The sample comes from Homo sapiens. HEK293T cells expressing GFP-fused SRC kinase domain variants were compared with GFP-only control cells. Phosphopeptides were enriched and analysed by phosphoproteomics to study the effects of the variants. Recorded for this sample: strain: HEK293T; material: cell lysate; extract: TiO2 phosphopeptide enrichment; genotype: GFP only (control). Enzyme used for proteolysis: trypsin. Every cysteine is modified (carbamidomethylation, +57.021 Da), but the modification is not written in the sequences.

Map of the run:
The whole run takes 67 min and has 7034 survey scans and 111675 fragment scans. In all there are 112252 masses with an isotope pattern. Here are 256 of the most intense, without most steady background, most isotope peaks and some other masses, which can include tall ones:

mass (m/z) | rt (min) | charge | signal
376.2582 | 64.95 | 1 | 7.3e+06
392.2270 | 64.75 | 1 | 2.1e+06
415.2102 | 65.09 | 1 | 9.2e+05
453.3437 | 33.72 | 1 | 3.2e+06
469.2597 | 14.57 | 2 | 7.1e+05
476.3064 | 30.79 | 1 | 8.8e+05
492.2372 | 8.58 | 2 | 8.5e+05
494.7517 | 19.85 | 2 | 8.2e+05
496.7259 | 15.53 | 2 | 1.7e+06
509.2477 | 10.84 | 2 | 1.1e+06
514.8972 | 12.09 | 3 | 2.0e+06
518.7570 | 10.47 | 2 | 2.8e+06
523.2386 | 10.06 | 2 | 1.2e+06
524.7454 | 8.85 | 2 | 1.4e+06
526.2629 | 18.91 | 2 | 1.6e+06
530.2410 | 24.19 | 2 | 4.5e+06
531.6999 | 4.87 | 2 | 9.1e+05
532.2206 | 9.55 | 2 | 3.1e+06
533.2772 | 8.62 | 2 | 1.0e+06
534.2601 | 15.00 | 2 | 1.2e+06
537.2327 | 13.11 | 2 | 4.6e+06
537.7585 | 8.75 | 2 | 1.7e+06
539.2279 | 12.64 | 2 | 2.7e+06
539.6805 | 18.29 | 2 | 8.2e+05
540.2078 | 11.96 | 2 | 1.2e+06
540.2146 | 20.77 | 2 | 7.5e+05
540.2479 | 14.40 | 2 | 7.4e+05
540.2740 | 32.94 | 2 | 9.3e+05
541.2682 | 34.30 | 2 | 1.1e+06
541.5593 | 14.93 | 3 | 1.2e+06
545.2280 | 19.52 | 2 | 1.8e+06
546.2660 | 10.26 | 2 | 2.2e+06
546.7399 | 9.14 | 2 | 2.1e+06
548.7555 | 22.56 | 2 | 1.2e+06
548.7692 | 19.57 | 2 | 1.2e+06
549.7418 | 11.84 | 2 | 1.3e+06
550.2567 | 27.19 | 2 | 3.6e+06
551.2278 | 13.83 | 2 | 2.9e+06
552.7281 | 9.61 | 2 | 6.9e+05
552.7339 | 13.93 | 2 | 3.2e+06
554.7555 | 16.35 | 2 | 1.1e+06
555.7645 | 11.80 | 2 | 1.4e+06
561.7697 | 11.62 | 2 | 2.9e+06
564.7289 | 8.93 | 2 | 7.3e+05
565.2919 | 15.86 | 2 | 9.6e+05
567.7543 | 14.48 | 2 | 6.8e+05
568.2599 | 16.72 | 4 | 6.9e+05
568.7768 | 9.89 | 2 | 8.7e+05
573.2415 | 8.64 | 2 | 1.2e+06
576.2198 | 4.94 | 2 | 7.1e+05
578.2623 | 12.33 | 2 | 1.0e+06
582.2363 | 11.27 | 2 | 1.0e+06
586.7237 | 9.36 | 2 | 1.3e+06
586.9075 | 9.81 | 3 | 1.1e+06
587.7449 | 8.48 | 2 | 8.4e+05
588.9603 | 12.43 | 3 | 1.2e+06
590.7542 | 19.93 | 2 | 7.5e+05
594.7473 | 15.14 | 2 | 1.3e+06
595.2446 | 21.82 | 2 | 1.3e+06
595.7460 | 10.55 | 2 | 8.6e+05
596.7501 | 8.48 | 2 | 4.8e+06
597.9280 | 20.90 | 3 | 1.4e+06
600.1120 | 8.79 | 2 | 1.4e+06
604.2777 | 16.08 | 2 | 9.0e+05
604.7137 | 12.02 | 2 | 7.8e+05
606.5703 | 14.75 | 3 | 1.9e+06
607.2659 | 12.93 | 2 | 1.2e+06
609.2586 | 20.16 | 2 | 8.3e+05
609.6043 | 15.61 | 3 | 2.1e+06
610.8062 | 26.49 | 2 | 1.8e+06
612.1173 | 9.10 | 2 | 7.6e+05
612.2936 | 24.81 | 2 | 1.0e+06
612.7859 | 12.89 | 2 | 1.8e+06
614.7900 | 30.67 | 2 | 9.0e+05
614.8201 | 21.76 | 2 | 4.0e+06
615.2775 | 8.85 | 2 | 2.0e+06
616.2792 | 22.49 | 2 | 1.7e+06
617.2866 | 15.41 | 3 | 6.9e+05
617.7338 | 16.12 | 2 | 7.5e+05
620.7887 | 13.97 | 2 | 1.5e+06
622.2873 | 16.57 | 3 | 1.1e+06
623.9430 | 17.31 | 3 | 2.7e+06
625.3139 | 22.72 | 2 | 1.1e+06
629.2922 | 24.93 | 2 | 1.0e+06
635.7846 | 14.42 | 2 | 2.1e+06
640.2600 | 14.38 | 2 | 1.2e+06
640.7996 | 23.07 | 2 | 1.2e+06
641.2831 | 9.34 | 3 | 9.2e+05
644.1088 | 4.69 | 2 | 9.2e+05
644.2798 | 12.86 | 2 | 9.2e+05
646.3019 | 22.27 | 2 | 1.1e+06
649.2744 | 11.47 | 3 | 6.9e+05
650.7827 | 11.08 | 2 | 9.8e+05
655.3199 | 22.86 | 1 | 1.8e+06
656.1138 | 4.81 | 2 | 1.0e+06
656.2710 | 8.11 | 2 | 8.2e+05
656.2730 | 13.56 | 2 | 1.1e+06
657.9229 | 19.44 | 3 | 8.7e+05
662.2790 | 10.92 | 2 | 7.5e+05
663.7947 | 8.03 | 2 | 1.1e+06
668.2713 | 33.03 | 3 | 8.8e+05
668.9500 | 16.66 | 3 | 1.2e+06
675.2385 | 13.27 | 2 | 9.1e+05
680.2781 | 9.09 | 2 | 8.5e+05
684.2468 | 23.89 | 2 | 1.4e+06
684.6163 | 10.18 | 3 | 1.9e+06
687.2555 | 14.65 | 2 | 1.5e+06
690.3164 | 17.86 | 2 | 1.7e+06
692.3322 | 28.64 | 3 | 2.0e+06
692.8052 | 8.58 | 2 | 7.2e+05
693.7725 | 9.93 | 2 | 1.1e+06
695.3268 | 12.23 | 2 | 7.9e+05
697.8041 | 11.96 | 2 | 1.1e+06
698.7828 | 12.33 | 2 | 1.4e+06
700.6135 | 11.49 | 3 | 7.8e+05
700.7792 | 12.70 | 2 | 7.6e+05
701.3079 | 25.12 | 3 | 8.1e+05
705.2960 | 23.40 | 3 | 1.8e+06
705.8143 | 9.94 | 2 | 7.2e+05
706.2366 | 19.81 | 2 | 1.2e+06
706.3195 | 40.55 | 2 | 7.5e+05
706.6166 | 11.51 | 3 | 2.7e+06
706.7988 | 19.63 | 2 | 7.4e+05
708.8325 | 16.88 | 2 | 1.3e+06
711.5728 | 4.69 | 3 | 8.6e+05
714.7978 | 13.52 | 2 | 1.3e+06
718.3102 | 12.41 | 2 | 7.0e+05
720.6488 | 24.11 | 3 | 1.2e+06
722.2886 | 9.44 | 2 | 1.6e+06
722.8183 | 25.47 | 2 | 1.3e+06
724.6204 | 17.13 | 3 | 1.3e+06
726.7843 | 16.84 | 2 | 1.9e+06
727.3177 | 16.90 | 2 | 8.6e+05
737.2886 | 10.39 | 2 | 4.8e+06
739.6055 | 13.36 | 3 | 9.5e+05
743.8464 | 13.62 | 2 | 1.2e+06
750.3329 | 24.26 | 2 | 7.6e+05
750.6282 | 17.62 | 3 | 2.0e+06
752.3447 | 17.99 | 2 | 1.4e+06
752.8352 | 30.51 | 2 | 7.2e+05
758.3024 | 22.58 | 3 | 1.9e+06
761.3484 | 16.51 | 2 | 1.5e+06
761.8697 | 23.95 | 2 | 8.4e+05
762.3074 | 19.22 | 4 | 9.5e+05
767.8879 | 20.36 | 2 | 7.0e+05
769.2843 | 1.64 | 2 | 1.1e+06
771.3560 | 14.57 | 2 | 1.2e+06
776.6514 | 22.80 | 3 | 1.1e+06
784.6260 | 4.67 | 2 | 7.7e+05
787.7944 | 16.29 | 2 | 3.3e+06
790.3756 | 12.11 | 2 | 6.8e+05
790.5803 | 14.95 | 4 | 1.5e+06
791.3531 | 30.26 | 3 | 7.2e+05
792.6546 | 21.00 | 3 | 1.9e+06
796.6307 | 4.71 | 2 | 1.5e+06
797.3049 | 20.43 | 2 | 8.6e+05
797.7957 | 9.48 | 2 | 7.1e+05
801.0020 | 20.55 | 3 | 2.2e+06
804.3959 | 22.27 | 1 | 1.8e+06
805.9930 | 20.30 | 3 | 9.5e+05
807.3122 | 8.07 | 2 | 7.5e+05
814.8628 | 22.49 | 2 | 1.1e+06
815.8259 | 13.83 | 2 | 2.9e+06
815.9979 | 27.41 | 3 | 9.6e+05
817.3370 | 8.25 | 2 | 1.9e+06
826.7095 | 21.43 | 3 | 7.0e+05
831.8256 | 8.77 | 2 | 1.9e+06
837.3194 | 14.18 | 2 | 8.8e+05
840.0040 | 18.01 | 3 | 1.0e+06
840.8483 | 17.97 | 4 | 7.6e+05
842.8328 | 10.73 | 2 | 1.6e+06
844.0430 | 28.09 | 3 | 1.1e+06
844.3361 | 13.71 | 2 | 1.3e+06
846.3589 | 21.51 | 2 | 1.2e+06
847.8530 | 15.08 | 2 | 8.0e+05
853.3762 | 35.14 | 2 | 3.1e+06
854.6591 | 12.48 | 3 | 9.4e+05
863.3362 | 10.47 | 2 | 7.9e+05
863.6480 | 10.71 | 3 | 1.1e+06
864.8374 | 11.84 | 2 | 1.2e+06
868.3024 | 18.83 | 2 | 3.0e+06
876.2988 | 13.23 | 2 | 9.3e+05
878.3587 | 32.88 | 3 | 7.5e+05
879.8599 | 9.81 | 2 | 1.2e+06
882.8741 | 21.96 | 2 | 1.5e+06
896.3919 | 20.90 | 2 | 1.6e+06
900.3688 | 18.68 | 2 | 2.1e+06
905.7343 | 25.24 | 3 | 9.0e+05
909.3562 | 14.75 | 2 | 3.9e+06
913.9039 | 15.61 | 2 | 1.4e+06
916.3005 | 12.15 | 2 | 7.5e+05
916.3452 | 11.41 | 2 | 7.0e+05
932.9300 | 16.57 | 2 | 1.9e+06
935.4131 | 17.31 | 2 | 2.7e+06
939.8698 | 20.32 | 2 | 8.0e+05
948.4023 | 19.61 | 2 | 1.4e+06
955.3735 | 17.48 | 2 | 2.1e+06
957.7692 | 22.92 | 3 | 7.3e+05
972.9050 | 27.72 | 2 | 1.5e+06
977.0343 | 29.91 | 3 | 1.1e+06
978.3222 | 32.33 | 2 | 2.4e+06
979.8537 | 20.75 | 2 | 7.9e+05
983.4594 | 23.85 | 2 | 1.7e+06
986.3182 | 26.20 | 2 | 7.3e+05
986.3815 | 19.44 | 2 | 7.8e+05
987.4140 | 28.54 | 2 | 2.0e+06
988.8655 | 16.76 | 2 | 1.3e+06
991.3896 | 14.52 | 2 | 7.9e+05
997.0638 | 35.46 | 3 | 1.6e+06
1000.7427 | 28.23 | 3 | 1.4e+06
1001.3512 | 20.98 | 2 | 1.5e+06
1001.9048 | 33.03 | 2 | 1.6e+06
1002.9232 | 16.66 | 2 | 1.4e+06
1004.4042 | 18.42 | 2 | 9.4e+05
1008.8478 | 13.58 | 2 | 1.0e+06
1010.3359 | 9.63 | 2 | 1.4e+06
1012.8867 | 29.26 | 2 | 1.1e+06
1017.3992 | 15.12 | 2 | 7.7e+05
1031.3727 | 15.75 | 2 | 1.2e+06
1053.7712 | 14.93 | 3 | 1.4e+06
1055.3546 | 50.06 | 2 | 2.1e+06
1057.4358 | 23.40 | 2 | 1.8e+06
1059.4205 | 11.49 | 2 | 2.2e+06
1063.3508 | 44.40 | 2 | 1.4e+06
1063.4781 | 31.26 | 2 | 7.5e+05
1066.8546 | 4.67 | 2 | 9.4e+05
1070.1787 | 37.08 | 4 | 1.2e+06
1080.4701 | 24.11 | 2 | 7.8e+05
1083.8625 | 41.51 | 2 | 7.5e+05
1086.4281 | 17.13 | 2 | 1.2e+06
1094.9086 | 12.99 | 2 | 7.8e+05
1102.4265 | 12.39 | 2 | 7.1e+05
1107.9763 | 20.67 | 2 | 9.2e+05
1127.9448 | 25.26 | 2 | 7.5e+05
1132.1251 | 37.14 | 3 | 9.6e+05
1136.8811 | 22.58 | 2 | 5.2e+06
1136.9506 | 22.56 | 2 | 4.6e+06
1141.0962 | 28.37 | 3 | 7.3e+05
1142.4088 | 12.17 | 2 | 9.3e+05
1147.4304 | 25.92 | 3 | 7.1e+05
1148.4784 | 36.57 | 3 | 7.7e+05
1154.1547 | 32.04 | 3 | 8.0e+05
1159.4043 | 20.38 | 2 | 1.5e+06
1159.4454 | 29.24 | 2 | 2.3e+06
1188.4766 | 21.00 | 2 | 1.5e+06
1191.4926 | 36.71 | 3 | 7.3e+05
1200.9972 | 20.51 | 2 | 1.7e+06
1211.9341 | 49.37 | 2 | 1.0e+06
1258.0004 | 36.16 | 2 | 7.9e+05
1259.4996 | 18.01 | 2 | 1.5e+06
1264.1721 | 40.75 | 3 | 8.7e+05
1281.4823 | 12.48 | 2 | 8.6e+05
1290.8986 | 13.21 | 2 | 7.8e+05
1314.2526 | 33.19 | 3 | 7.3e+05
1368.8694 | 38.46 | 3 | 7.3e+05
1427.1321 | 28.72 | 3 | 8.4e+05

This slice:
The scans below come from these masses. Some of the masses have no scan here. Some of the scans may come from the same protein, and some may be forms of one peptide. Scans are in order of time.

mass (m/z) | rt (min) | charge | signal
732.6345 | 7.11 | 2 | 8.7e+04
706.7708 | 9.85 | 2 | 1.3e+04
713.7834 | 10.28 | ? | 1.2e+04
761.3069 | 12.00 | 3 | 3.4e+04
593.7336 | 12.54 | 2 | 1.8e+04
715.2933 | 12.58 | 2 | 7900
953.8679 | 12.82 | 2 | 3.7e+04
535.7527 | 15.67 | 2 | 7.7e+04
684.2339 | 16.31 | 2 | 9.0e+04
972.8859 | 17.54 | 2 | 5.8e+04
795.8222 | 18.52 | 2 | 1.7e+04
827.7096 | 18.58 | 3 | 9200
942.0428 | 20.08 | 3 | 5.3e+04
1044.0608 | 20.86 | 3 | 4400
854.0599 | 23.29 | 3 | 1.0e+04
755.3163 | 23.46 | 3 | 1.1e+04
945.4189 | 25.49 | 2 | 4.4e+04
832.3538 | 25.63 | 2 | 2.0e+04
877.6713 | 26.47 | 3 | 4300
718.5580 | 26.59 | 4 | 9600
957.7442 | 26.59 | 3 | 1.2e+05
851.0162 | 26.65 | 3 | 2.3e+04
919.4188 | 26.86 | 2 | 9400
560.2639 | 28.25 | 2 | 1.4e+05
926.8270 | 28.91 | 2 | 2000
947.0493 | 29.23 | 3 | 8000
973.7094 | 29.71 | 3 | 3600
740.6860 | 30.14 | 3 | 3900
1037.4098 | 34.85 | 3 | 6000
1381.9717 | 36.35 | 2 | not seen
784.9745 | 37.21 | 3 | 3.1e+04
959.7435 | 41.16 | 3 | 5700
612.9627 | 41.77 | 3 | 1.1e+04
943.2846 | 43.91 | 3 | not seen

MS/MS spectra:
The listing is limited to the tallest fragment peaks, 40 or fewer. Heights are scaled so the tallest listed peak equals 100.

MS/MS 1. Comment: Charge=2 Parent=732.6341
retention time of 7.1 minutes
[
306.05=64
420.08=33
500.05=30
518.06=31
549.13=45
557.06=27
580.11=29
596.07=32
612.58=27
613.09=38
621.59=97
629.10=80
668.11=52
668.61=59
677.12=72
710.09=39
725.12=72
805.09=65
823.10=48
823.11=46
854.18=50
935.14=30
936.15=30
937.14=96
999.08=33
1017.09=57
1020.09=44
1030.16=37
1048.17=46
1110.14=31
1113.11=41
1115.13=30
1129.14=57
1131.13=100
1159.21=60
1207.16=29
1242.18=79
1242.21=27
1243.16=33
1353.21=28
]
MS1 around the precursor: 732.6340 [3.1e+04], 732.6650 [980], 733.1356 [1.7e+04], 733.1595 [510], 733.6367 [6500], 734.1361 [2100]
Putative peptide: unknown

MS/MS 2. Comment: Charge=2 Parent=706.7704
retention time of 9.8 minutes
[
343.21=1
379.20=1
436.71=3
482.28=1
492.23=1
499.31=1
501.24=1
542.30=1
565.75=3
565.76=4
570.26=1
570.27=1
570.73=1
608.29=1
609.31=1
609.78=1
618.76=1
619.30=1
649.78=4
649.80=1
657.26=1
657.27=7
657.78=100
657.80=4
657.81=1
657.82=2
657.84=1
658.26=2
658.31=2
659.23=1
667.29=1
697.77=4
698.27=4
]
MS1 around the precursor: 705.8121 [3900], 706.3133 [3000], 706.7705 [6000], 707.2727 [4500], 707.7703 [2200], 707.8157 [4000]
Putative peptide: S[+79.9663]DEEDEERPAR (prob. 0.85); or something else (prob. 0.15)
From: DNA replication licensing factor MCM2 (MCM2, P49736)
Annotated peaks: 343.21 (y3) | 379.20 (y6 2+) | 436.71 (y7 2+) | 482.28 (y4-NH3) | 492.23 (y8-H2O 2+) | 499.31 (y4) | 501.24 (y8 2+) | 565.75 (y9 2+) | 570.73 (b10-H3PO4 2+) | 657.78 (precursor-H3PO4 2+) | 697.77 (precursor-H2O 2+) | 698.27 (precursor-H2O 2+ M+1)

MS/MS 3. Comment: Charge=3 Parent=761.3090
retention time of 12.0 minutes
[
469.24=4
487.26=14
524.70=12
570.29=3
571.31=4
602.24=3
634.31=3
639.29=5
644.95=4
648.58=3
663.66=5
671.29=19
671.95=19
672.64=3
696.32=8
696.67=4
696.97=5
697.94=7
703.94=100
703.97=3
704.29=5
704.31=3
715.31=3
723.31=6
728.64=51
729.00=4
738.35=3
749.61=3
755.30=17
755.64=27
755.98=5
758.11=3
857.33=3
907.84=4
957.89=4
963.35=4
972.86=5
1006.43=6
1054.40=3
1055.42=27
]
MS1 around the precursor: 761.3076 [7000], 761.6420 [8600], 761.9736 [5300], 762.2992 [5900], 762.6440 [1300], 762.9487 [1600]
Putative peptide: ATPAQTPRS[+79.9663]EDARS[+79.9663]S[+79.9663]PSQR (prob. 0.55); or ATPAQT[+79.9663]PRSEDARS[+79.9663]S[+79.9663]PSQR (prob. 0.20); or something else (prob. 0.25)
From: DNA replication licensing factor MCM4 (MCM4, P33991), if the peptide is right
Annotated peaks (best match): 469.24 (b5) | 487.26 (y4) | 524.70 (y8 2+) | 570.29 (b6) | 703.94 (y17 3+) | 728.64 (precursor-H3PO4 3+) | 755.30 (precursor-H2O 3+) | 755.64 (precursor-NH3 3+) | 957.89 (y16-H3PO4 2+) | 1006.43 (y17-H3PO4 2+) | 1054.40 (b18 2+) | 1055.42 (y17 2+)

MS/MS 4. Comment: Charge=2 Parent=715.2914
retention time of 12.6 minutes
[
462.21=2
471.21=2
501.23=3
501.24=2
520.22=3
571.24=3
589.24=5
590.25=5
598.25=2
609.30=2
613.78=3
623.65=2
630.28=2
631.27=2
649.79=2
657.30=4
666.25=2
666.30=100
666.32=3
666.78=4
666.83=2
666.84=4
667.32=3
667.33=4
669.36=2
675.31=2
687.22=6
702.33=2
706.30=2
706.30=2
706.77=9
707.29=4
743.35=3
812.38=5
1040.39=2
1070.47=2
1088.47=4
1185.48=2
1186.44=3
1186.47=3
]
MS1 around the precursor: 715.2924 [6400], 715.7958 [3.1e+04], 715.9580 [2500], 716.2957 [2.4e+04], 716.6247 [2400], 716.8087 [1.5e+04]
Putative peptide: DKEQELS[+79.9663]EEDK (prob. 0.99)
From: 26S proteasome non-ATPase regulatory subunit 2 (PSMD2, Q13200)
Annotated peaks: 471.21 (b8-H3PO4 2+) | 501.23 (b4) | 520.22 (y4) | 589.24 (y5-H3PO4) | 666.30 (precursor-H3PO4 2+) | 687.22 (y5) | 702.33 (y6-H3PO4) | 706.77 (precursor-NH3 2+) | 743.35 (b6) | 812.38 (b7-H3PO4) | 1088.47 (y9-H3PO4) | 1185.48 (b10-H3PO4) | 1186.44 (y9)

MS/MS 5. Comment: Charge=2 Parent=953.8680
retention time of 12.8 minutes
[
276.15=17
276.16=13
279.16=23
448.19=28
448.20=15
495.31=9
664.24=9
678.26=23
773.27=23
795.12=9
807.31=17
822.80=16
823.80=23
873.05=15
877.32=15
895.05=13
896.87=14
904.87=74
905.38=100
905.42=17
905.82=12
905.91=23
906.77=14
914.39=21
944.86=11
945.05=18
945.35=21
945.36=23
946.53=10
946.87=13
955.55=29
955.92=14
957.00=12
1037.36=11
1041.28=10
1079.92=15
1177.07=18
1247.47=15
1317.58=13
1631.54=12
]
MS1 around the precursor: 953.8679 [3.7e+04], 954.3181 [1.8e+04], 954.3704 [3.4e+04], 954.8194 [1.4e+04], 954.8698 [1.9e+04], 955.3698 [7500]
Putative peptide: YVTKPNS[+79.9663]DDEDDGDEK (prob. 0.65); or YVT[+79.9663]KPNSDDEDDGDEK (prob. 0.20)
From: Ubiquitin carboxyl-terminal hydrolase 11 (USP11, P51784)
Annotated peaks (best match): 276.15 (y2) | 448.20 (y4) | 664.24 (b11-NH3 2+) | 678.26 (y6) | 807.31 (y7) | 822.80 (y14 2+) | 904.87 (precursor-H3PO4 2+) | 905.38 (precursor-H3PO4 2+ M+1) | 944.86 (precursor-H2O 2+) | 945.35 (precursor-NH3 2+) | 945.36 (precursor-H2O 2+ M+1) | 1037.36 (y9) | 1631.54 (b14)

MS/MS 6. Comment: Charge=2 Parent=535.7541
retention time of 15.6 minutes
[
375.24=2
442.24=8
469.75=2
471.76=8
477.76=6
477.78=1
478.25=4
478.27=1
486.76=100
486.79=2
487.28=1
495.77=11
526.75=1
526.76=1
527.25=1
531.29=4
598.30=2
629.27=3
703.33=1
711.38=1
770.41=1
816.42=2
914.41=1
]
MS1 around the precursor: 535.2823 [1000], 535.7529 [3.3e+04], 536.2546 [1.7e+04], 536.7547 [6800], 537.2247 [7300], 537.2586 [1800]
Putative peptide: RLGDSS[+79.9663]LSR (prob. 0.50); or RLGDS[+79.9663]SLSR (prob. 0.45)
From: Eukaryotic translation initiation factor 3 subunit A (EIF3A, Q14152)
Annotated peaks (best match): 375.24 (y3) | 442.24 (b4) | 486.76 (precursor-H3PO4 2+) | 526.75 (precursor-H2O 2+) | 527.25 (precursor-NH3 2+) | 531.29 (y5-H3PO4) | 598.30 (b6-H3PO4) | 629.27 (y5) | 703.33 (y7-H3PO4) | 711.38 (b7-H3PO4) | 816.42 (y8-H3PO4) | 914.41 (y8)

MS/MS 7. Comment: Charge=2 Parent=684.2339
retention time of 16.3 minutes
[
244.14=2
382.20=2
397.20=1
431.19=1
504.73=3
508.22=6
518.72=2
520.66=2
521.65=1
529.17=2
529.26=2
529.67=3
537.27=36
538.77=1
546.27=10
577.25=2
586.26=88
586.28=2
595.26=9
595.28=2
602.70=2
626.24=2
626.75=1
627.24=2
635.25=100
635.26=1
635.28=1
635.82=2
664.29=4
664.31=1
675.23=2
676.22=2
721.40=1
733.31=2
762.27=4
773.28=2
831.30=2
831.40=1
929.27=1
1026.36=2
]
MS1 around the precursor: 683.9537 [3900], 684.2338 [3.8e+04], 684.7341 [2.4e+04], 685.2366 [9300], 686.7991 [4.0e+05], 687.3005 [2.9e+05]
Putative peptide: YFQS[+79.9663]PS[+79.9663]RS[+79.9663]R (prob. 0.90)
From: Serine/arginine-rich splicing factor 7 (SRSF7, Q16629)
Annotated peaks: 244.14 (y2-H3PO4) | 508.22 (b4-H3PO4) | 520.66 (y7-NH3 2+) | 529.17 (y7 2+) | 602.70 (y8 2+) | 635.25 (precursor-H3PO4 2+) | 664.29 (y5-H3PO4) | 675.23 (precursor-H2O 2+) | 762.27 (y5) | 831.30 (y6-H3PO4) | 929.27 (y6) | 1026.36 (b7)

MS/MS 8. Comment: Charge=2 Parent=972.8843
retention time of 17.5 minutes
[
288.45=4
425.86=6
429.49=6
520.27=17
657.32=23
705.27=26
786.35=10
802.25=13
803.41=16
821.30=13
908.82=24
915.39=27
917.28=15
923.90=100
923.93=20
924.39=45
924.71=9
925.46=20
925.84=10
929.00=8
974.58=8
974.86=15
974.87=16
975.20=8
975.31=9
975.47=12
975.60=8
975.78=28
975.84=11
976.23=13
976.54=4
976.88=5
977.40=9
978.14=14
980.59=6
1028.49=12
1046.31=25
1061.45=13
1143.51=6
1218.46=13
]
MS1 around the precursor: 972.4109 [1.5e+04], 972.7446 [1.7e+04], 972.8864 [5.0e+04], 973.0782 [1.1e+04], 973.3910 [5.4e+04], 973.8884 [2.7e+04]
Putative peptide: KGAAEEAELEDS[+79.9663]DDEEK (prob. 0.80); or something else (prob. 0.20)
From: Tuftelin-interacting protein 11 (TFIP11, Q9UBB9), if the peptide is right
Annotated peaks: 657.32 (b7) | 786.35 (b8) | 802.25 (y6) | 908.82 (y16 2+) | 917.28 (y7) | 923.90 (precursor-H3PO4 2+) | 1028.49 (b10) | 1046.31 (y8) | 1061.45 (y9-H3PO4) | 1143.51 (b11)

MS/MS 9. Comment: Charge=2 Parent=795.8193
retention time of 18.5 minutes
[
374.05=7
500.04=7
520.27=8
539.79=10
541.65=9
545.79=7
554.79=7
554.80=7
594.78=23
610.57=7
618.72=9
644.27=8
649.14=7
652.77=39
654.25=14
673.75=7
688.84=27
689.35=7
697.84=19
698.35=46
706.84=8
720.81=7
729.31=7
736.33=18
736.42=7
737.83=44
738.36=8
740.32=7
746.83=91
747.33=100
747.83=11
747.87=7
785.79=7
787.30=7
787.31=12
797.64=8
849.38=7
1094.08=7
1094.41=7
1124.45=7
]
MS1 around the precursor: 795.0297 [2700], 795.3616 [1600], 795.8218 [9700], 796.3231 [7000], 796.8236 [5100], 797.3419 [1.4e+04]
Putative peptide: GNDPLTSS[+79.9663]PGRS[+79.9663]SR (prob. 0.10); or GNDPLTSS[+79.9663]PGRSS[+79.9663]R (prob. 0.10); or GNDPLTSSPGRS[+79.9663]S[+79.9663]R (prob. 0.05); or GNDPLTS[+79.9663]SPGRS[+79.9663]SR (prob. 0.05); or something else (prob. 0.70)
From: DNA replication licensing factor MCM2 (MCM2, P49736), if the peptide is right
Annotated peaks (best match): 644.27 (y11-NH3 2+) | 652.77 (y11 2+) | 746.83 (precursor-H3PO4 2+) | 747.33 (precursor-H3PO4 2+ M+1) | 787.30 (precursor-NH3 2+) | 1094.41 (y9)

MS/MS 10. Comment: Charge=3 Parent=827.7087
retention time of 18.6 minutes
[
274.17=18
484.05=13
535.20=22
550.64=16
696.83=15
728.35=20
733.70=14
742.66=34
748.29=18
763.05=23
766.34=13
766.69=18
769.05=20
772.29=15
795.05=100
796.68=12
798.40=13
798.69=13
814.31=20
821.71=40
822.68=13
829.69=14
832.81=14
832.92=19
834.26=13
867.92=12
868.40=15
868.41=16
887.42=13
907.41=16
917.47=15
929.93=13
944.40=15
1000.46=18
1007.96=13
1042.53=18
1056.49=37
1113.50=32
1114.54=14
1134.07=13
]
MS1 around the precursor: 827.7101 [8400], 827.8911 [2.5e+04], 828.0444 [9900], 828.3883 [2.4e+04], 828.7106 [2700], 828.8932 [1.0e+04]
Putative peptide: SPAPVQS[+79.9663]PRPQSQPPHSSPS[+79.9663]PR (prob. 0.45); or SPAPVQS[+79.9663]PRPQSQPPHSS[+79.9663]PSPR (prob. 0.20); or SPAPVQS[+79.9663]PRPQSQPPHS[+79.9663]SPSPR (prob. 0.05); or S[+79.9663]PAPVQSPRPQSQPPHSSPS[+79.9663]PR (prob. 0.05); or something else (prob. 0.25)
From: CREB-binding protein (CREBBP, Q92793), if the peptide is right
Annotated peaks (best match): 742.66 (y19 3+) | 795.05 (precursor-H3PO4 3+) | 798.69 (y21 3+) | 821.71 (precursor-H2O 3+) | 867.92 (y15 2+) | 868.41 (y15 2+ M+1) | 929.93 (b17 2+) | 944.40 (y8) | 1000.46 (b9) | 1056.49 (b20-H3PO4 2+) | 1113.50 (y19 2+)

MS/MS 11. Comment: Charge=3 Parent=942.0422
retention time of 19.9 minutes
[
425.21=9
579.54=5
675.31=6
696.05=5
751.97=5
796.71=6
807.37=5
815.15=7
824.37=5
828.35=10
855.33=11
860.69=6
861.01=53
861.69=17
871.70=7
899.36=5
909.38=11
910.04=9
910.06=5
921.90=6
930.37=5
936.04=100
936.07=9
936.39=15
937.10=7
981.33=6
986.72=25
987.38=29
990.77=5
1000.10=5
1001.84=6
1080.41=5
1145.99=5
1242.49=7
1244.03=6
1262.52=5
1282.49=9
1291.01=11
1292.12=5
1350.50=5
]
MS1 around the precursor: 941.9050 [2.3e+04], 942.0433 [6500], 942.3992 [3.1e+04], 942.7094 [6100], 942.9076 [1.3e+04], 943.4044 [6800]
Putative peptide: ENPPVEDS[+79.9663]S[+79.9663]DEDDKRNQGNLYDK (prob. 0.55); or something else (prob. 0.45)
From: Dolichyl-diphosphooligosaccharide--protein glycosyltransferase subunit STT3B (STT3B, Q8TCJ2), if the peptide is right
Annotated peaks: 425.21 (y3) | 861.01 (y21 3+) | 909.38 (precursor-H3PO4 3+) | 930.37 (y15-NH3 2+) | 936.04 (precursor-H2O 3+) | 1242.49 (y20 2+) | 1282.49 (y21-NH3 2+) | 1291.01 (y21 2+)

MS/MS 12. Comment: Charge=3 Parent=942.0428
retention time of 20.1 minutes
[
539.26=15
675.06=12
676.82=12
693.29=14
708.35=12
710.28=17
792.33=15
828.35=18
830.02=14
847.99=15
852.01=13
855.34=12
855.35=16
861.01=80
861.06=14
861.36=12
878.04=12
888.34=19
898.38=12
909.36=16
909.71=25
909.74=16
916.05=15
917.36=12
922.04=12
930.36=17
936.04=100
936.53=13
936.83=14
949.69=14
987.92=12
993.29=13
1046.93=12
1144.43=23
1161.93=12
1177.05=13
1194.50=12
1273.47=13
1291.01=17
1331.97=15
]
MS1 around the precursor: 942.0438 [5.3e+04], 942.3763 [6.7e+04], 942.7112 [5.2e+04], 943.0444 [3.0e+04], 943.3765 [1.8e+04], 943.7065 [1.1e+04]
Putative peptide: ENPPVEDS[+79.9663]S[+79.9663]DEDDKRNQGNLYDK (prob. 0.35); or ENPPVEDS[+79.9663]SDEDDKRNQGNLY[+79.9663]DK (prob. 0.15); or ENPPVEDSS[+79.9663]DEDDKRNQGNLY[+79.9663]DK (prob. 0.10); or something else (prob. 0.40)
From: Dolichyl-diphosphooligosaccharide--protein glycosyltransferase subunit STT3B (STT3B, Q8TCJ2), if the peptide is right
Annotated peaks (best match): 861.01 (y21 3+) | 888.34 (b15-H3PO4 2+) | 909.36 (precursor-H3PO4 3+) | 930.36 (y15-NH3 2+) | 936.04 (precursor-H2O 3+) | 1144.43 (y18 2+) | 1273.47 (b21-NH3 2+) | 1291.01 (y21 2+)

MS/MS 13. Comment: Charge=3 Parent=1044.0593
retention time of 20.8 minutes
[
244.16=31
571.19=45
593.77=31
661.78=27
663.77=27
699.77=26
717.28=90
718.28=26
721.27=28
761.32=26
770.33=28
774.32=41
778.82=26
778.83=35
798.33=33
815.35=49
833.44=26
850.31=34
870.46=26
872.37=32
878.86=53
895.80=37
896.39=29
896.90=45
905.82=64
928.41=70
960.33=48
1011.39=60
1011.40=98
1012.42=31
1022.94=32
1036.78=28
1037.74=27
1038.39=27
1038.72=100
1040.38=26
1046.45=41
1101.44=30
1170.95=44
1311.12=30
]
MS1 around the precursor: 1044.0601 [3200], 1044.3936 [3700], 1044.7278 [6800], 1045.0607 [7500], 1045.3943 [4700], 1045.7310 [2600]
Putative peptide: ASHPTAESSSEQGASEADIDS[+79.9663]DSGYCS[+79.9663]PK (prob. 0.20); or ASHPTAESSSEQGASEADIDSDS[+79.9663]GYCS[+79.9663]PK (prob. 0.20); or ASHPTAESSSEQGASEADIDSDSGY[+79.9663]CS[+79.9663]PK (prob. 0.15); or something else (prob. 0.45)
From: Selenocysteine insertion sequence-binding protein 2-like (SECISBP2L, Q93073), if the peptide is right
Annotated peaks (best match): 571.19 (y4) | 661.78 (b14-H2O 2+) | 770.33 (b16-NH3 2+) | 778.83 (b16 2+) | 895.80 (y15 2+) | 928.41 (b19 2+) | 1011.39 (precursor-H3PO4 3+) | 1038.39 (precursor-NH3 3+)

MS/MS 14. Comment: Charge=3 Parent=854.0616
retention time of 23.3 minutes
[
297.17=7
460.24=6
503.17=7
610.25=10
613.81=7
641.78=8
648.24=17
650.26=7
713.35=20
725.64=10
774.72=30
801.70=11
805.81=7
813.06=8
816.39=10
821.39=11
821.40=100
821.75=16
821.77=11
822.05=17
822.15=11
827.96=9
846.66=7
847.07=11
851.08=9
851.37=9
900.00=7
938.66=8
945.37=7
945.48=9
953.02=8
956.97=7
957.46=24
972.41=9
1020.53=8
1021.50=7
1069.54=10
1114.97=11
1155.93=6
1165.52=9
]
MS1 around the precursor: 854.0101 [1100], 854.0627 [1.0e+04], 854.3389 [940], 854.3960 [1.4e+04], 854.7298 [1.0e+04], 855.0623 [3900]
Putative peptide: ASPS[+79.9663]PQPSSQPLQIHRQT[+79.9663]PESK (prob. 0.30); or AS[+79.9663]PSPQPSSQPLQIHRQT[+79.9663]PESK (prob. 0.20); or something else (prob. 0.50)
From: Echinoderm microtubule-associated protein-like 4 (EML4, Q9HC35), if the peptide is right
Annotated peaks (best match): 460.24 (y4) | 648.24 (b6) | 821.39 (b9-H3PO4) | 821.40 (y13 2+) | 956.97 (y16 2+) | 1020.53 (y18-H3PO4 2+) | 1069.54 (y18 2+)

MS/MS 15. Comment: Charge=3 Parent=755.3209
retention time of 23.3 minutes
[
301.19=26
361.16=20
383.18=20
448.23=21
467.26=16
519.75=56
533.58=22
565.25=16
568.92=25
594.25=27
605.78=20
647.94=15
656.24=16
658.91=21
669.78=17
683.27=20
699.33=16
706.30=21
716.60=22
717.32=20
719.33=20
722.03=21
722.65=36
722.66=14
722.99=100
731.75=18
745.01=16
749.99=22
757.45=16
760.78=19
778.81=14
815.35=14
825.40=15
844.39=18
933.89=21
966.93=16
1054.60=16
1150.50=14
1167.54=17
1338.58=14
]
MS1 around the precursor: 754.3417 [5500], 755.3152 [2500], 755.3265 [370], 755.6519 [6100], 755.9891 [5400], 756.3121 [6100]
Putative peptide: [+42.0106]-MDHTEGSPAEEPPAHAPS[+79.9663]PGK (prob. 0.90)
From: Recombining binding protein suppressor of hairless (RBPJ, Q06330)
Annotated peaks: 301.19 (y3) | 467.26 (y5-H3PO4) | 519.75 (y10 2+) | 565.25 (y5) | 656.24 (b5) | 722.65 (precursor-H3PO4 3+) | 1150.50 (y11-NH3) | 1167.54 (y11)

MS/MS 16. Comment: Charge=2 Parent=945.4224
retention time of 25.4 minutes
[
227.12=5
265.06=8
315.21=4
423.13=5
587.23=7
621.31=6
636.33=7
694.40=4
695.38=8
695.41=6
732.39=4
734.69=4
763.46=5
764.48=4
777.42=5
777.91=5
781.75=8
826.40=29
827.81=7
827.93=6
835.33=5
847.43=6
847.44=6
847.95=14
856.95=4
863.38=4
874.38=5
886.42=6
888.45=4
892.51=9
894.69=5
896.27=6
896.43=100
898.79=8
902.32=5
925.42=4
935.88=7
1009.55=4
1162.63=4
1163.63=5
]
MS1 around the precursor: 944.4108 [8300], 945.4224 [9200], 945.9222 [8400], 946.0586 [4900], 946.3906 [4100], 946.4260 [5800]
Putative peptide: AS[+79.9663]PSPQPS[+79.9663]SQPLQIHR (prob. 0.25); or AS[+79.9663]PSPQPSS[+79.9663]QPLQIHR (prob. 0.25); or AS[+79.9663]PS[+79.9663]PQPSSQPLQIHR (prob. 0.10); or something else (prob. 0.40)
From: Echinoderm microtubule-associated protein-like 4 (EML4, Q9HC35), if the peptide is right
Annotated peaks (best match): 423.13 (b4) | 763.46 (y6) | 777.42 (y14-H3PO4 2+) | 826.40 (y14 2+) | 896.43 (precursor-H3PO4 2+)

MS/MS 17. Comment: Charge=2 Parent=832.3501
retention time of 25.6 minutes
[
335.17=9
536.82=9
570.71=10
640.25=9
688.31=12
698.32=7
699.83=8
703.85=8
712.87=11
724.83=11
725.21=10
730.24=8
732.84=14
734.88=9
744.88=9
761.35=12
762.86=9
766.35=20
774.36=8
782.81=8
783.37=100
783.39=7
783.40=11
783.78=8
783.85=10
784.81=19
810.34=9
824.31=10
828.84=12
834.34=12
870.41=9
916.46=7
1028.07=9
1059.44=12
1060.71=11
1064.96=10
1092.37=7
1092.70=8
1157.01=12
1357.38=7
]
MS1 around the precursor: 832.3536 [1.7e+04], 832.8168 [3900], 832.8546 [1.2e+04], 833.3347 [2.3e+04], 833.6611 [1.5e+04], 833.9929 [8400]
Putative peptide: TS[+79.9663]PSKS[+79.9663]PFLHSGMK (prob. 0.60); or TS[+79.9663]PS[+79.9663]KSPFLHSGMK (prob. 0.15); or TSPS[+79.9663]KS[+79.9663]PFLHSGMK (prob. 0.05); or something else (prob. 0.20)
From: AT-rich interactive domain-containing protein 1A (ARID1A, O14497), if the peptide is right
Annotated peaks (best match): 335.17 (y3) | 698.32 (y12 2+) | 732.84 (y13-H3PO4 2+) | 783.37 (precursor-H3PO4 2+) | 916.46 (y8)

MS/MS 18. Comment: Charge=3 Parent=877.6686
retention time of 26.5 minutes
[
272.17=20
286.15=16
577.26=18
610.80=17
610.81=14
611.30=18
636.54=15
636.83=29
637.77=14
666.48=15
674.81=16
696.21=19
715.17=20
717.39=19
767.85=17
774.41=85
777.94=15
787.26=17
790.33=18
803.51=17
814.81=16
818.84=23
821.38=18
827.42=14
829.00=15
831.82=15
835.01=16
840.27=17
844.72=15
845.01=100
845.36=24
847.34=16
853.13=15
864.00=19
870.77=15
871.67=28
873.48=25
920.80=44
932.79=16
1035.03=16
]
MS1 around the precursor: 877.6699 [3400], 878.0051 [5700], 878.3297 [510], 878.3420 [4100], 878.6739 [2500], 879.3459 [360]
Putative peptide: KRT[+79.9663]SS[+79.9663]TCS[+79.9663]NES[+79.9663]LSVGGTSVTPR (prob. 0.15); or KRT[+79.9663]S[+79.9663]STCS[+79.9663]NES[+79.9663]LSVGGTSVTPR (prob. 0.15); or KRTSS[+79.9663]T[+79.9663]CS[+79.9663]NES[+79.9663]LSVGGTSVTPR (prob. 0.15); or KRTS[+79.9663]ST[+79.9663]CS[+79.9663]NES[+79.9663]LSVGGTSVTPR (prob. 0.15); or something else (prob. 0.40)
From: TBC1 domain family member 4 (TBC1D4, O60343), if the peptide is right
Annotated peaks (best match): 272.17 (y2) | 696.21 (b10 2+) | 717.39 (y7) | 774.41 (y8) | 787.26 (b12-H3PO4 2+) | 845.01 (precursor-H3PO4 3+) | 870.77 (b13-H2O 2+) | 871.67 (precursor-H2O 3+) | 873.48 (y9) | 920.80 (b14-NH3 2+)

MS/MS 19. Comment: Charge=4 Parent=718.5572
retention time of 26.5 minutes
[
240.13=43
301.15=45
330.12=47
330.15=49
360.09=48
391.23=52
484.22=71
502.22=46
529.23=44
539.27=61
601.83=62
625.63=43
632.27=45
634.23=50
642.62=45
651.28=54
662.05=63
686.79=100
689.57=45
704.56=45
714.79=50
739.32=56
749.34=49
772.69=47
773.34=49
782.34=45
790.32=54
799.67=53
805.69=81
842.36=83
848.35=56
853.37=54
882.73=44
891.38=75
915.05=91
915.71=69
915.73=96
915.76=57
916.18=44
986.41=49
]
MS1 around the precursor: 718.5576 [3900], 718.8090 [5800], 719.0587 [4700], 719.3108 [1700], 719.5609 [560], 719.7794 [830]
Putative peptide: GAAEEAELEDS[+79.9663]DDEEKPVKQDDFPK (prob. 0.90)
From: Tuftelin-interacting protein 11 (TFIP11, Q9UBB9)
Annotated peaks: 391.23 (y3) | 529.23 (b6) | 749.34 (y6) | 848.35 (y21 3+) | 915.05 (y23 3+) | 986.41 (y16 2+)

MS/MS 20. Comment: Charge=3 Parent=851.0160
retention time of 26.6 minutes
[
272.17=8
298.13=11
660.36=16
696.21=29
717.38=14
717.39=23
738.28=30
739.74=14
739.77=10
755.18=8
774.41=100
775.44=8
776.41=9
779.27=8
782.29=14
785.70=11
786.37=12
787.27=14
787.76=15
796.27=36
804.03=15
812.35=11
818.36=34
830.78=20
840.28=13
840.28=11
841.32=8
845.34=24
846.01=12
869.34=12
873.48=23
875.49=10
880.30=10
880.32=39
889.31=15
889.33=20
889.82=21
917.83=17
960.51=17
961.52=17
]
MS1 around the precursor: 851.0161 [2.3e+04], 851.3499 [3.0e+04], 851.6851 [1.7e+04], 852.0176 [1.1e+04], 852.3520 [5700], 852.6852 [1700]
Putative peptide: KRTS[+79.9663]S[+79.9663]TCS[+79.9663]NESLSVGGTSVTPR (prob. 0.20); or KRT[+79.9663]SS[+79.9663]TCS[+79.9663]NESLSVGGTSVTPR (prob. 0.05); or KRT[+79.9663]S[+79.9663]STCS[+79.9663]NESLSVGGTSVTPR (prob. 0.05); or KRTSS[+79.9663]T[+79.9663]CS[+79.9663]NESLSVGGTSVTPR (prob. 0.05); or something else (prob. 0.65)
From: TBC1 domain family member 4 (TBC1D4, O60343), if the peptide is right
Annotated peaks (best match): 272.17 (y2) | 660.36 (y6) | 696.21 (b10 2+) | 717.39 (y7) | 739.74 (b11 2+) | 774.41 (y8) | 787.27 (b12-H2O 2+) | 787.76 (b12-NH3 2+) | 796.27 (b12 2+) | 818.36 (precursor-H3PO4 3+) | 830.78 (b13-H2O 2+) | 845.34 (precursor-NH3 3+) | 873.48 (y9) | 880.32 (b14-H2O 2+) | 889.31 (b14 2+) | 889.82 (b14 2+ M+1) | 917.83 (b15 2+) | 960.51 (y10) | 961.52 (y10 M+1)

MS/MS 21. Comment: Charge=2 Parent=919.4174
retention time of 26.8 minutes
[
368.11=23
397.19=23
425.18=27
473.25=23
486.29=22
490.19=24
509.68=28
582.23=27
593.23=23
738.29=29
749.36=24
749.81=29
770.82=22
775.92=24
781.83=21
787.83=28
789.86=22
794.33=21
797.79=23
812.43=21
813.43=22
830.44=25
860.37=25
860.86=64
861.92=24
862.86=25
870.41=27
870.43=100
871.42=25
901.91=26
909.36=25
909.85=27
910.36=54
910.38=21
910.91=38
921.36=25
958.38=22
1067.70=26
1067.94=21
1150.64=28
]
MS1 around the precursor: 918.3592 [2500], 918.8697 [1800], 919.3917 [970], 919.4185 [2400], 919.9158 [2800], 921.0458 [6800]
Putative peptide: TRS[+79.9663]PSPTLGES[+79.9663]LAPHK (prob. 0.20); or T[+79.9663]RSPSPTLGES[+79.9663]LAPHK (prob. 0.05); or T[+79.9663]RS[+79.9663]PSPTLGESLAPHK (prob. 0.05); or TRS[+79.9663]PSPT[+79.9663]LGESLAPHK (prob. 0.05); or something else (prob. 0.65)
From: Pleckstrin homology-like domain family B member 1 (PHLDB1, Q86UU1), if the peptide is right
Annotated peaks (best match): 781.83 (y14-H2O 2+) | 860.37 (y15-NH3 2+) | 870.43 (precursor-H3PO4 2+) | 910.91 (precursor-NH3 2+)

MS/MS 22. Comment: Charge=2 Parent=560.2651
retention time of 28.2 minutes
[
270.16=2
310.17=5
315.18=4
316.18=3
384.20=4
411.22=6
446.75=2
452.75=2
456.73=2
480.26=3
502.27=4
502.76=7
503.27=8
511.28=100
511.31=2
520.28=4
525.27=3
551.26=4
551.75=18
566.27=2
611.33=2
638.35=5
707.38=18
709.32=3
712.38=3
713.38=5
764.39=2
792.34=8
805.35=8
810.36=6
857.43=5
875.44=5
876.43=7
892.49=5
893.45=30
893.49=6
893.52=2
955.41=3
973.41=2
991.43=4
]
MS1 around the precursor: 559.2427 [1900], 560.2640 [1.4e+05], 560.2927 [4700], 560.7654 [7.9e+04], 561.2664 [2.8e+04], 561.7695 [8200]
Putative peptide: KWS[+79.9663]LNTYK (prob. 0.99)
From: Arfaptin-1 (ARFIP1, P53367)
Annotated peaks: 310.17 (y2) | 315.18 (b2) | 384.20 (b3-H3PO4) | 411.22 (y3) | 511.28 (precursor-H3PO4 2+) | 525.27 (y4) | 551.26 (precursor-H2O 2+) | 551.75 (precursor-NH3 2+) | 611.33 (b5-H3PO4) | 638.35 (y5) | 707.38 (y6-H3PO4) | 709.32 (b5) | 712.38 (b6-H3PO4) | 792.34 (b6-H2O) | 805.35 (y6) | 810.36 (b6) | 875.44 (b7-H3PO4) | 893.45 (y7-H3PO4) | 955.41 (b7-H2O) | 973.41 (b7) | 991.43 (y7)

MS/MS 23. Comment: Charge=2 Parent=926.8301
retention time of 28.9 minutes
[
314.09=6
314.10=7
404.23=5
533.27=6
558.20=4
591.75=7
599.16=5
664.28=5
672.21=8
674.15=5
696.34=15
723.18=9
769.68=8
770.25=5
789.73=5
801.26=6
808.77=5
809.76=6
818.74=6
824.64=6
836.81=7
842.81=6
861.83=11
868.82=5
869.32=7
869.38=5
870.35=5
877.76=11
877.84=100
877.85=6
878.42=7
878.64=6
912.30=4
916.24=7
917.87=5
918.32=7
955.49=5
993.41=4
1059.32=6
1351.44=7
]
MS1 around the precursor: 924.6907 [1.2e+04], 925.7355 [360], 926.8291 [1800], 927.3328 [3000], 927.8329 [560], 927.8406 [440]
Putative peptide: T[+79.9663]DDENDEEEYEAWK (prob. 0.90)
From: Microfibrillar-associated protein 1 (MFAP1, P55081)
Annotated peaks: 314.10 (b3-H3PO4) | 404.23 (y3) | 533.27 (y4) | 672.21 (b6-H3PO4) | 696.34 (y5) | 801.26 (b7-H3PO4) | 877.84 (precursor-H3PO4 2+) | 918.32 (precursor-NH3 2+) | 1059.32 (b9-H3PO4) | 1351.44 (b11-H3PO4)

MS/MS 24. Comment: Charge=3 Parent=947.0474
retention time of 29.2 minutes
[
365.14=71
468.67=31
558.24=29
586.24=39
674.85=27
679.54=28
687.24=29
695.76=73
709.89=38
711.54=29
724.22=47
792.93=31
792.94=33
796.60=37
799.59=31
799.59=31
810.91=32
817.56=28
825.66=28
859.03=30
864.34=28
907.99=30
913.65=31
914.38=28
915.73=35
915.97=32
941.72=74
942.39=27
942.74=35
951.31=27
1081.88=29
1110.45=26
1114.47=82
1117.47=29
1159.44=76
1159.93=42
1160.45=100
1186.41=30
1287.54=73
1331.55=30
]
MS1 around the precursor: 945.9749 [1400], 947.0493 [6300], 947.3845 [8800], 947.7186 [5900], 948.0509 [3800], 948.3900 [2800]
Putative peptide: none found

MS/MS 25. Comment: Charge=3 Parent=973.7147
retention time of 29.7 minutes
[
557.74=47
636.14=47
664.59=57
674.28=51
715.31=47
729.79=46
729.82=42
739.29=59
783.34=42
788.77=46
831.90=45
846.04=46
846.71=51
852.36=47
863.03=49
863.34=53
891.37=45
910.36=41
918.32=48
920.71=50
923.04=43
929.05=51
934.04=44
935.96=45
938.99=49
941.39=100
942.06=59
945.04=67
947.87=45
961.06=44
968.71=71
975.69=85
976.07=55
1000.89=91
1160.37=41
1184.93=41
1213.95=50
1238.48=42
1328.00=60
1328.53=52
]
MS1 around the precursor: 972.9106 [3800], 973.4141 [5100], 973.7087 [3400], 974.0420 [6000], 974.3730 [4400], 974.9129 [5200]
Putative peptide: no reliable match

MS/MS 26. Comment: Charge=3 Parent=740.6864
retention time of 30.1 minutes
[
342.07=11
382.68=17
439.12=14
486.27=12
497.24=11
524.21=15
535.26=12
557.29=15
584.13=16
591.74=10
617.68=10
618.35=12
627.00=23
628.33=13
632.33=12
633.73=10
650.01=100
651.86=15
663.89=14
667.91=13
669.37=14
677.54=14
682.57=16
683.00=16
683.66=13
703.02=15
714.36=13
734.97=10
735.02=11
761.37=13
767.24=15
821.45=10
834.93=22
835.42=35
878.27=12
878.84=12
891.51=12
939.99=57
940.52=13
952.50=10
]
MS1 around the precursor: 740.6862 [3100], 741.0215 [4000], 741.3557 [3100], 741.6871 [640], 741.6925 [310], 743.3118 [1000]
Putative peptide: S[+79.9663]SSPLPTVQLHPQS[+79.9663]PTAGKK (prob. 0.30); or SSS[+79.9663]PLPTVQLHPQS[+79.9663]PTAGKK (prob. 0.30); or S[+79.9663]SSPLPTVQLHPQSPT[+79.9663]AGKK (prob. 0.10); or SSS[+79.9663]PLPTVQLHPQSPT[+79.9663]AGKK (prob. 0.05); or something else (prob. 0.25)
From: Protocadherin-7 (PCDH7, O60245), if the peptide is right
Annotated peaks (best match): 342.07 (b3) | 439.12 (b4) | 497.24 (y9 2+) | 627.00 (y17 3+) | 735.02 (precursor-NH3 3+) | 761.37 (b14-H3PO4 2+) | 834.93 (y15 2+) | 939.99 (y17 2+)

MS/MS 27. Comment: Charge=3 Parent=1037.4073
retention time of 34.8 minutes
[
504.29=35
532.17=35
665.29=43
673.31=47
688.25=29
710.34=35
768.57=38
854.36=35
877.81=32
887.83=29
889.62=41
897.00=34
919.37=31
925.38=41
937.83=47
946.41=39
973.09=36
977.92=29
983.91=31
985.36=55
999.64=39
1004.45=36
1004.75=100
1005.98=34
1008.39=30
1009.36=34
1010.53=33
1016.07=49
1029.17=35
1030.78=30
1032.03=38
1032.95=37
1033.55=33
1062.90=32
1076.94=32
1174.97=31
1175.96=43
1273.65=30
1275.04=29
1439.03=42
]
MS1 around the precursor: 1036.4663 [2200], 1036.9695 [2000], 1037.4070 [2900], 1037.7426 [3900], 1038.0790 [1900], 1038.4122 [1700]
Putative peptide: SAT[+79.9663]PEPVTDNRDVEDMELS[+79.9663]DVEDDGSK (prob. 0.20); or S[+79.9663]ATPEPVTDNRDVEDMELS[+79.9663]DVEDDGSK (prob. 0.15); or S[+79.9663]ATPEPVTDNRDVEDMELSDVEDDGS[+79.9663]K (prob. 0.05); or something else (prob. 0.60)
From: Regulation of nuclear pre-mRNA domain-containing protein 2 (RPRD2, Q5VT52), if the peptide is right
Annotated peaks (best match): 919.37 (b16 2+) | 983.91 (b17 2+) | 1004.75 (precursor-H3PO4 3+) | 1174.97 (y20 2+) | 1439.03 (b25 2+)

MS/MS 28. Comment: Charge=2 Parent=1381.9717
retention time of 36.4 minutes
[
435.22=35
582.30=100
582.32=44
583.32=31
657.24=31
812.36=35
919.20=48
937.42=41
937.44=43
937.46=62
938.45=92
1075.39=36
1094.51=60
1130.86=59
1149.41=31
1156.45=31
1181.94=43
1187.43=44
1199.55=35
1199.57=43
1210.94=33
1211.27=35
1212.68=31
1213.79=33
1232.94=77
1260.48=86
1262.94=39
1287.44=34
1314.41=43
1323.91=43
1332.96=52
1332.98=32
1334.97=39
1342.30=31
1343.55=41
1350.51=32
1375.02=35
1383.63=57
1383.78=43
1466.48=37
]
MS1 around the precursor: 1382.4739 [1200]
Putative peptide: DCNES[+79.9663]T[+79.9663]DNDELEDEPEEPFYR (prob. 0.60); or something else (prob. 0.40)
From: Zinc finger and BTB domain-containing protein 1 (ZBTB1, Q9Y2K1), if the peptide is right
Annotated peaks: 582.30 (y4) | 937.44 (y7) | 1187.43 (y18 2+) | 1211.27 (b9) | 1332.98 (precursor-H3PO4 2+)

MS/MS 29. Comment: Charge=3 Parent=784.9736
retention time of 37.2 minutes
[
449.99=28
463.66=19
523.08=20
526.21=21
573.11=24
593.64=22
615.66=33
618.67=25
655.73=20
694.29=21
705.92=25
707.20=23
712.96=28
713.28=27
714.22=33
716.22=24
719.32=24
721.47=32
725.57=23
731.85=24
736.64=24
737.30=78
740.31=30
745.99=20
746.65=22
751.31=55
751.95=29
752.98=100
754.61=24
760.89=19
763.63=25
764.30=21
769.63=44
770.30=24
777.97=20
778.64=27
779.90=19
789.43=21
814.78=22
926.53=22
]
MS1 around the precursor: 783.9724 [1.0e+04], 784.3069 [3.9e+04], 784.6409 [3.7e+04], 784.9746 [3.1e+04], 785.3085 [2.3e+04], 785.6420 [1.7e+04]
Putative peptide: not identified

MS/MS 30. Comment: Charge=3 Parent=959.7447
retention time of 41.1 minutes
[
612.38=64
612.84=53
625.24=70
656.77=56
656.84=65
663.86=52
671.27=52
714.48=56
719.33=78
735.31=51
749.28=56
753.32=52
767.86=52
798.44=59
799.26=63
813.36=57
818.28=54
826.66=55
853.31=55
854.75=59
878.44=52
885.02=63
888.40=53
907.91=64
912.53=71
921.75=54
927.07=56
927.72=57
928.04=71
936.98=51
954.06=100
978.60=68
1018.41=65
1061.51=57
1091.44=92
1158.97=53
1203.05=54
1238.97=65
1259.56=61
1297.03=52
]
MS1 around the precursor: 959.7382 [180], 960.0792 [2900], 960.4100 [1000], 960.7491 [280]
Putative peptide: RSLAALDALNTDDENDEEEY[+79.9663]EAWK (prob. 0.35); or RSLAALDALNT[+79.9663]DDENDEEEYEAWK (prob. 0.25); or something else (prob. 0.40)
From: Microfibrillar-associated protein 1 (MFAP1, P55081), if the peptide is right
Annotated peaks (best match): 612.38 (b6) | 798.44 (b8) | 927.07 (precursor-H3PO4 3+) | 954.06 (precursor-NH3 3+)

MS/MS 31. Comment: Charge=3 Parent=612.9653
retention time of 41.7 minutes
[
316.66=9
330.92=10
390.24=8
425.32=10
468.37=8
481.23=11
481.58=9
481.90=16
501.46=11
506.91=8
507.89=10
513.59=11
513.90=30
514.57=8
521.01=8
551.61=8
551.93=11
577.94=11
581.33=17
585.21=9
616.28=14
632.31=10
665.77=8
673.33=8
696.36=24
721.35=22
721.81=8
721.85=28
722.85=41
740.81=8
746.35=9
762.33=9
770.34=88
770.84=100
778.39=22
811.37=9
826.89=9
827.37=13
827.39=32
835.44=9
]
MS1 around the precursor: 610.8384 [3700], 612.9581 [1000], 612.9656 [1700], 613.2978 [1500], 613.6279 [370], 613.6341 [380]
Putative peptide: ALLPLELQDDGS[+79.9663]DSRK (prob. 0.65); or ALLPLELQDDGSDS[+79.9663]RK (prob. 0.20)
From: Vacuolar protein sorting-associated protein 72 homolog (VPS72, Q15906)
Annotated peaks (best match): 390.24 (y3) | 513.90 (y13 3+) | 581.33 (internal PLELQ) | 616.28 (y11-H3PO4 2+) | 696.36 (internal PLELQD) | 721.35 (y13-H3PO4 2+) | 721.81 (y12 2+) | 721.85 (y13-H3PO4 2+ M+1) | 746.35 (y7-H3PO4) | 770.34 (y13 2+) | 770.84 (y13 2+ M+1) | 826.89 (y14 2+)

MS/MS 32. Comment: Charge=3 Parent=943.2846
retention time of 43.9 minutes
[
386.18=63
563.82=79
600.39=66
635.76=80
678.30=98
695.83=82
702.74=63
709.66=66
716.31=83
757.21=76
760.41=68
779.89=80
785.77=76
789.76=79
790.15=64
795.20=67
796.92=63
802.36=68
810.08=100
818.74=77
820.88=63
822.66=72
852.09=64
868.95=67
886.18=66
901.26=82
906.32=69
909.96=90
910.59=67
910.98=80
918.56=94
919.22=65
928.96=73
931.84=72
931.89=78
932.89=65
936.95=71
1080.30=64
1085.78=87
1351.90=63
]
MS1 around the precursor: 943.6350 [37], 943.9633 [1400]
Putative peptide: unassigned

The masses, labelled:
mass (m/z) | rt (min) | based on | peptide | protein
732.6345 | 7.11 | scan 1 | not assigned | -
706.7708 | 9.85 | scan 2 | S[+79.9663]DEEDEERPAR | MCM2
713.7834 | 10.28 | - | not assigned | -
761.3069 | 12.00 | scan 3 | ATPAQTPRS[+79.9663]EDARS[+79.9663]S[+79.9663]PSQR (uncertain) | MCM4, if the peptide is right
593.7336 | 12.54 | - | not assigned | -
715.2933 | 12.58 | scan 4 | DKEQELS[+79.9663]EEDK | PSMD2
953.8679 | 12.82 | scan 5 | YVTKPNS[+79.9663]DDEDDGDEK (site uncertain) | USP11
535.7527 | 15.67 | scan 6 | RLGDSS[+79.9663]LSR (site uncertain) | EIF3A
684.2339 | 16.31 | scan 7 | YFQS[+79.9663]PS[+79.9663]RS[+79.9663]R | SRSF7
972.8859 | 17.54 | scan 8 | KGAAEEAELEDS[+79.9663]DDEEK (uncertain) | TFIP11, if the peptide is right
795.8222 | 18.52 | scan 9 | GNDPLTSS[+79.9663]PGRS[+79.9663]SR (only a guess) | MCM2, if the peptide is right
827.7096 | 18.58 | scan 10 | SPAPVQS[+79.9663]PRPQSQPPHSSPS[+79.9663]PR (only a guess) | CREBBP, if the peptide is right
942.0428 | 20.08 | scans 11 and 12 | ENPPVEDS[+79.9663]S[+79.9663]DEDDKRNQGNLYDK (uncertain) | STT3B, if the peptide is right
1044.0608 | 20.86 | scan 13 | ASHPTAESSSEQGASEADIDS[+79.9663]DSGYCS[+79.9663]PK (only a guess) | SECISBP2L, if the peptide is right
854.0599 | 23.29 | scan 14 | ASPS[+79.9663]PQPSSQPLQIHRQT[+79.9663]PESK (only a guess) | EML4, if the peptide is right
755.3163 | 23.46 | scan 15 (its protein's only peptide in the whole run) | [+42.0106]-MDHTEGSPAEEPPAHAPS[+79.9663]PGK | RBPJ (rests on one peptide)
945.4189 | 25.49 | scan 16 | AS[+79.9663]PSPQPS[+79.9663]SQPLQIHR (only a guess) | EML4, if the peptide is right
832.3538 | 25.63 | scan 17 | TS[+79.9663]PSKS[+79.9663]PFLHSGMK (uncertain) | ARID1A, if the peptide is right
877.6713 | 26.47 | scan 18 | KRT[+79.9663]SS[+79.9663]TCS[+79.9663]NES[+79.9663]LSVGGTSVTPR (only a guess) | TBC1D4, if the peptide is right
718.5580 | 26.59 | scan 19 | GAAEEAELEDS[+79.9663]DDEEKPVKQDDFPK | TFIP11
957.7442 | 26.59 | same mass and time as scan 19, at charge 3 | GAAEEAELEDS[+79.9663]DDEEKPVKQDDFPK | TFIP11
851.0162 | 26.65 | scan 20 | KRTS[+79.9663]S[+79.9663]TCS[+79.9663]NESLSVGGTSVTPR (only a guess) | TBC1D4, if the peptide is right
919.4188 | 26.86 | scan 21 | TRS[+79.9663]PSPTLGES[+79.9663]LAPHK (only a guess) | PHLDB1, if the peptide is right
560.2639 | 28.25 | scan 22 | KWS[+79.9663]LNTYK | ARFIP1
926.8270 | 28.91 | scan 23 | T[+79.9663]DDENDEEEYEAWK | MFAP1
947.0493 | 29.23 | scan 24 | not assigned | -
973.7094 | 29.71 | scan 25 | not assigned | -
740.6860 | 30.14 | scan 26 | S[+79.9663]SSPLPTVQLHPQS[+79.9663]PTAGKK (only a guess) | PCDH7, if the peptide is right
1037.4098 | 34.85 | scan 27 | SAT[+79.9663]PEPVTDNRDVEDMELS[+79.9663]DVEDDGSK (only a guess) | RPRD2, if the peptide is right
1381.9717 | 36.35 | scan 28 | DCNES[+79.9663]T[+79.9663]DNDELEDEPEEPFYR (uncertain) | ZBTB1, if the peptide is right
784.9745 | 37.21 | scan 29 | not assigned | -
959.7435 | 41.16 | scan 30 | RSLAALDALNTDDENDEEEY[+79.9663]EAWK (only a guess) | MFAP1, if the peptide is right
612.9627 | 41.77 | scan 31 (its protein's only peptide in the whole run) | ALLPLELQDDGS[+79.9663]DSRK (site uncertain) | VPS72 (rests on one peptide)
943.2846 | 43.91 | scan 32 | not assigned | -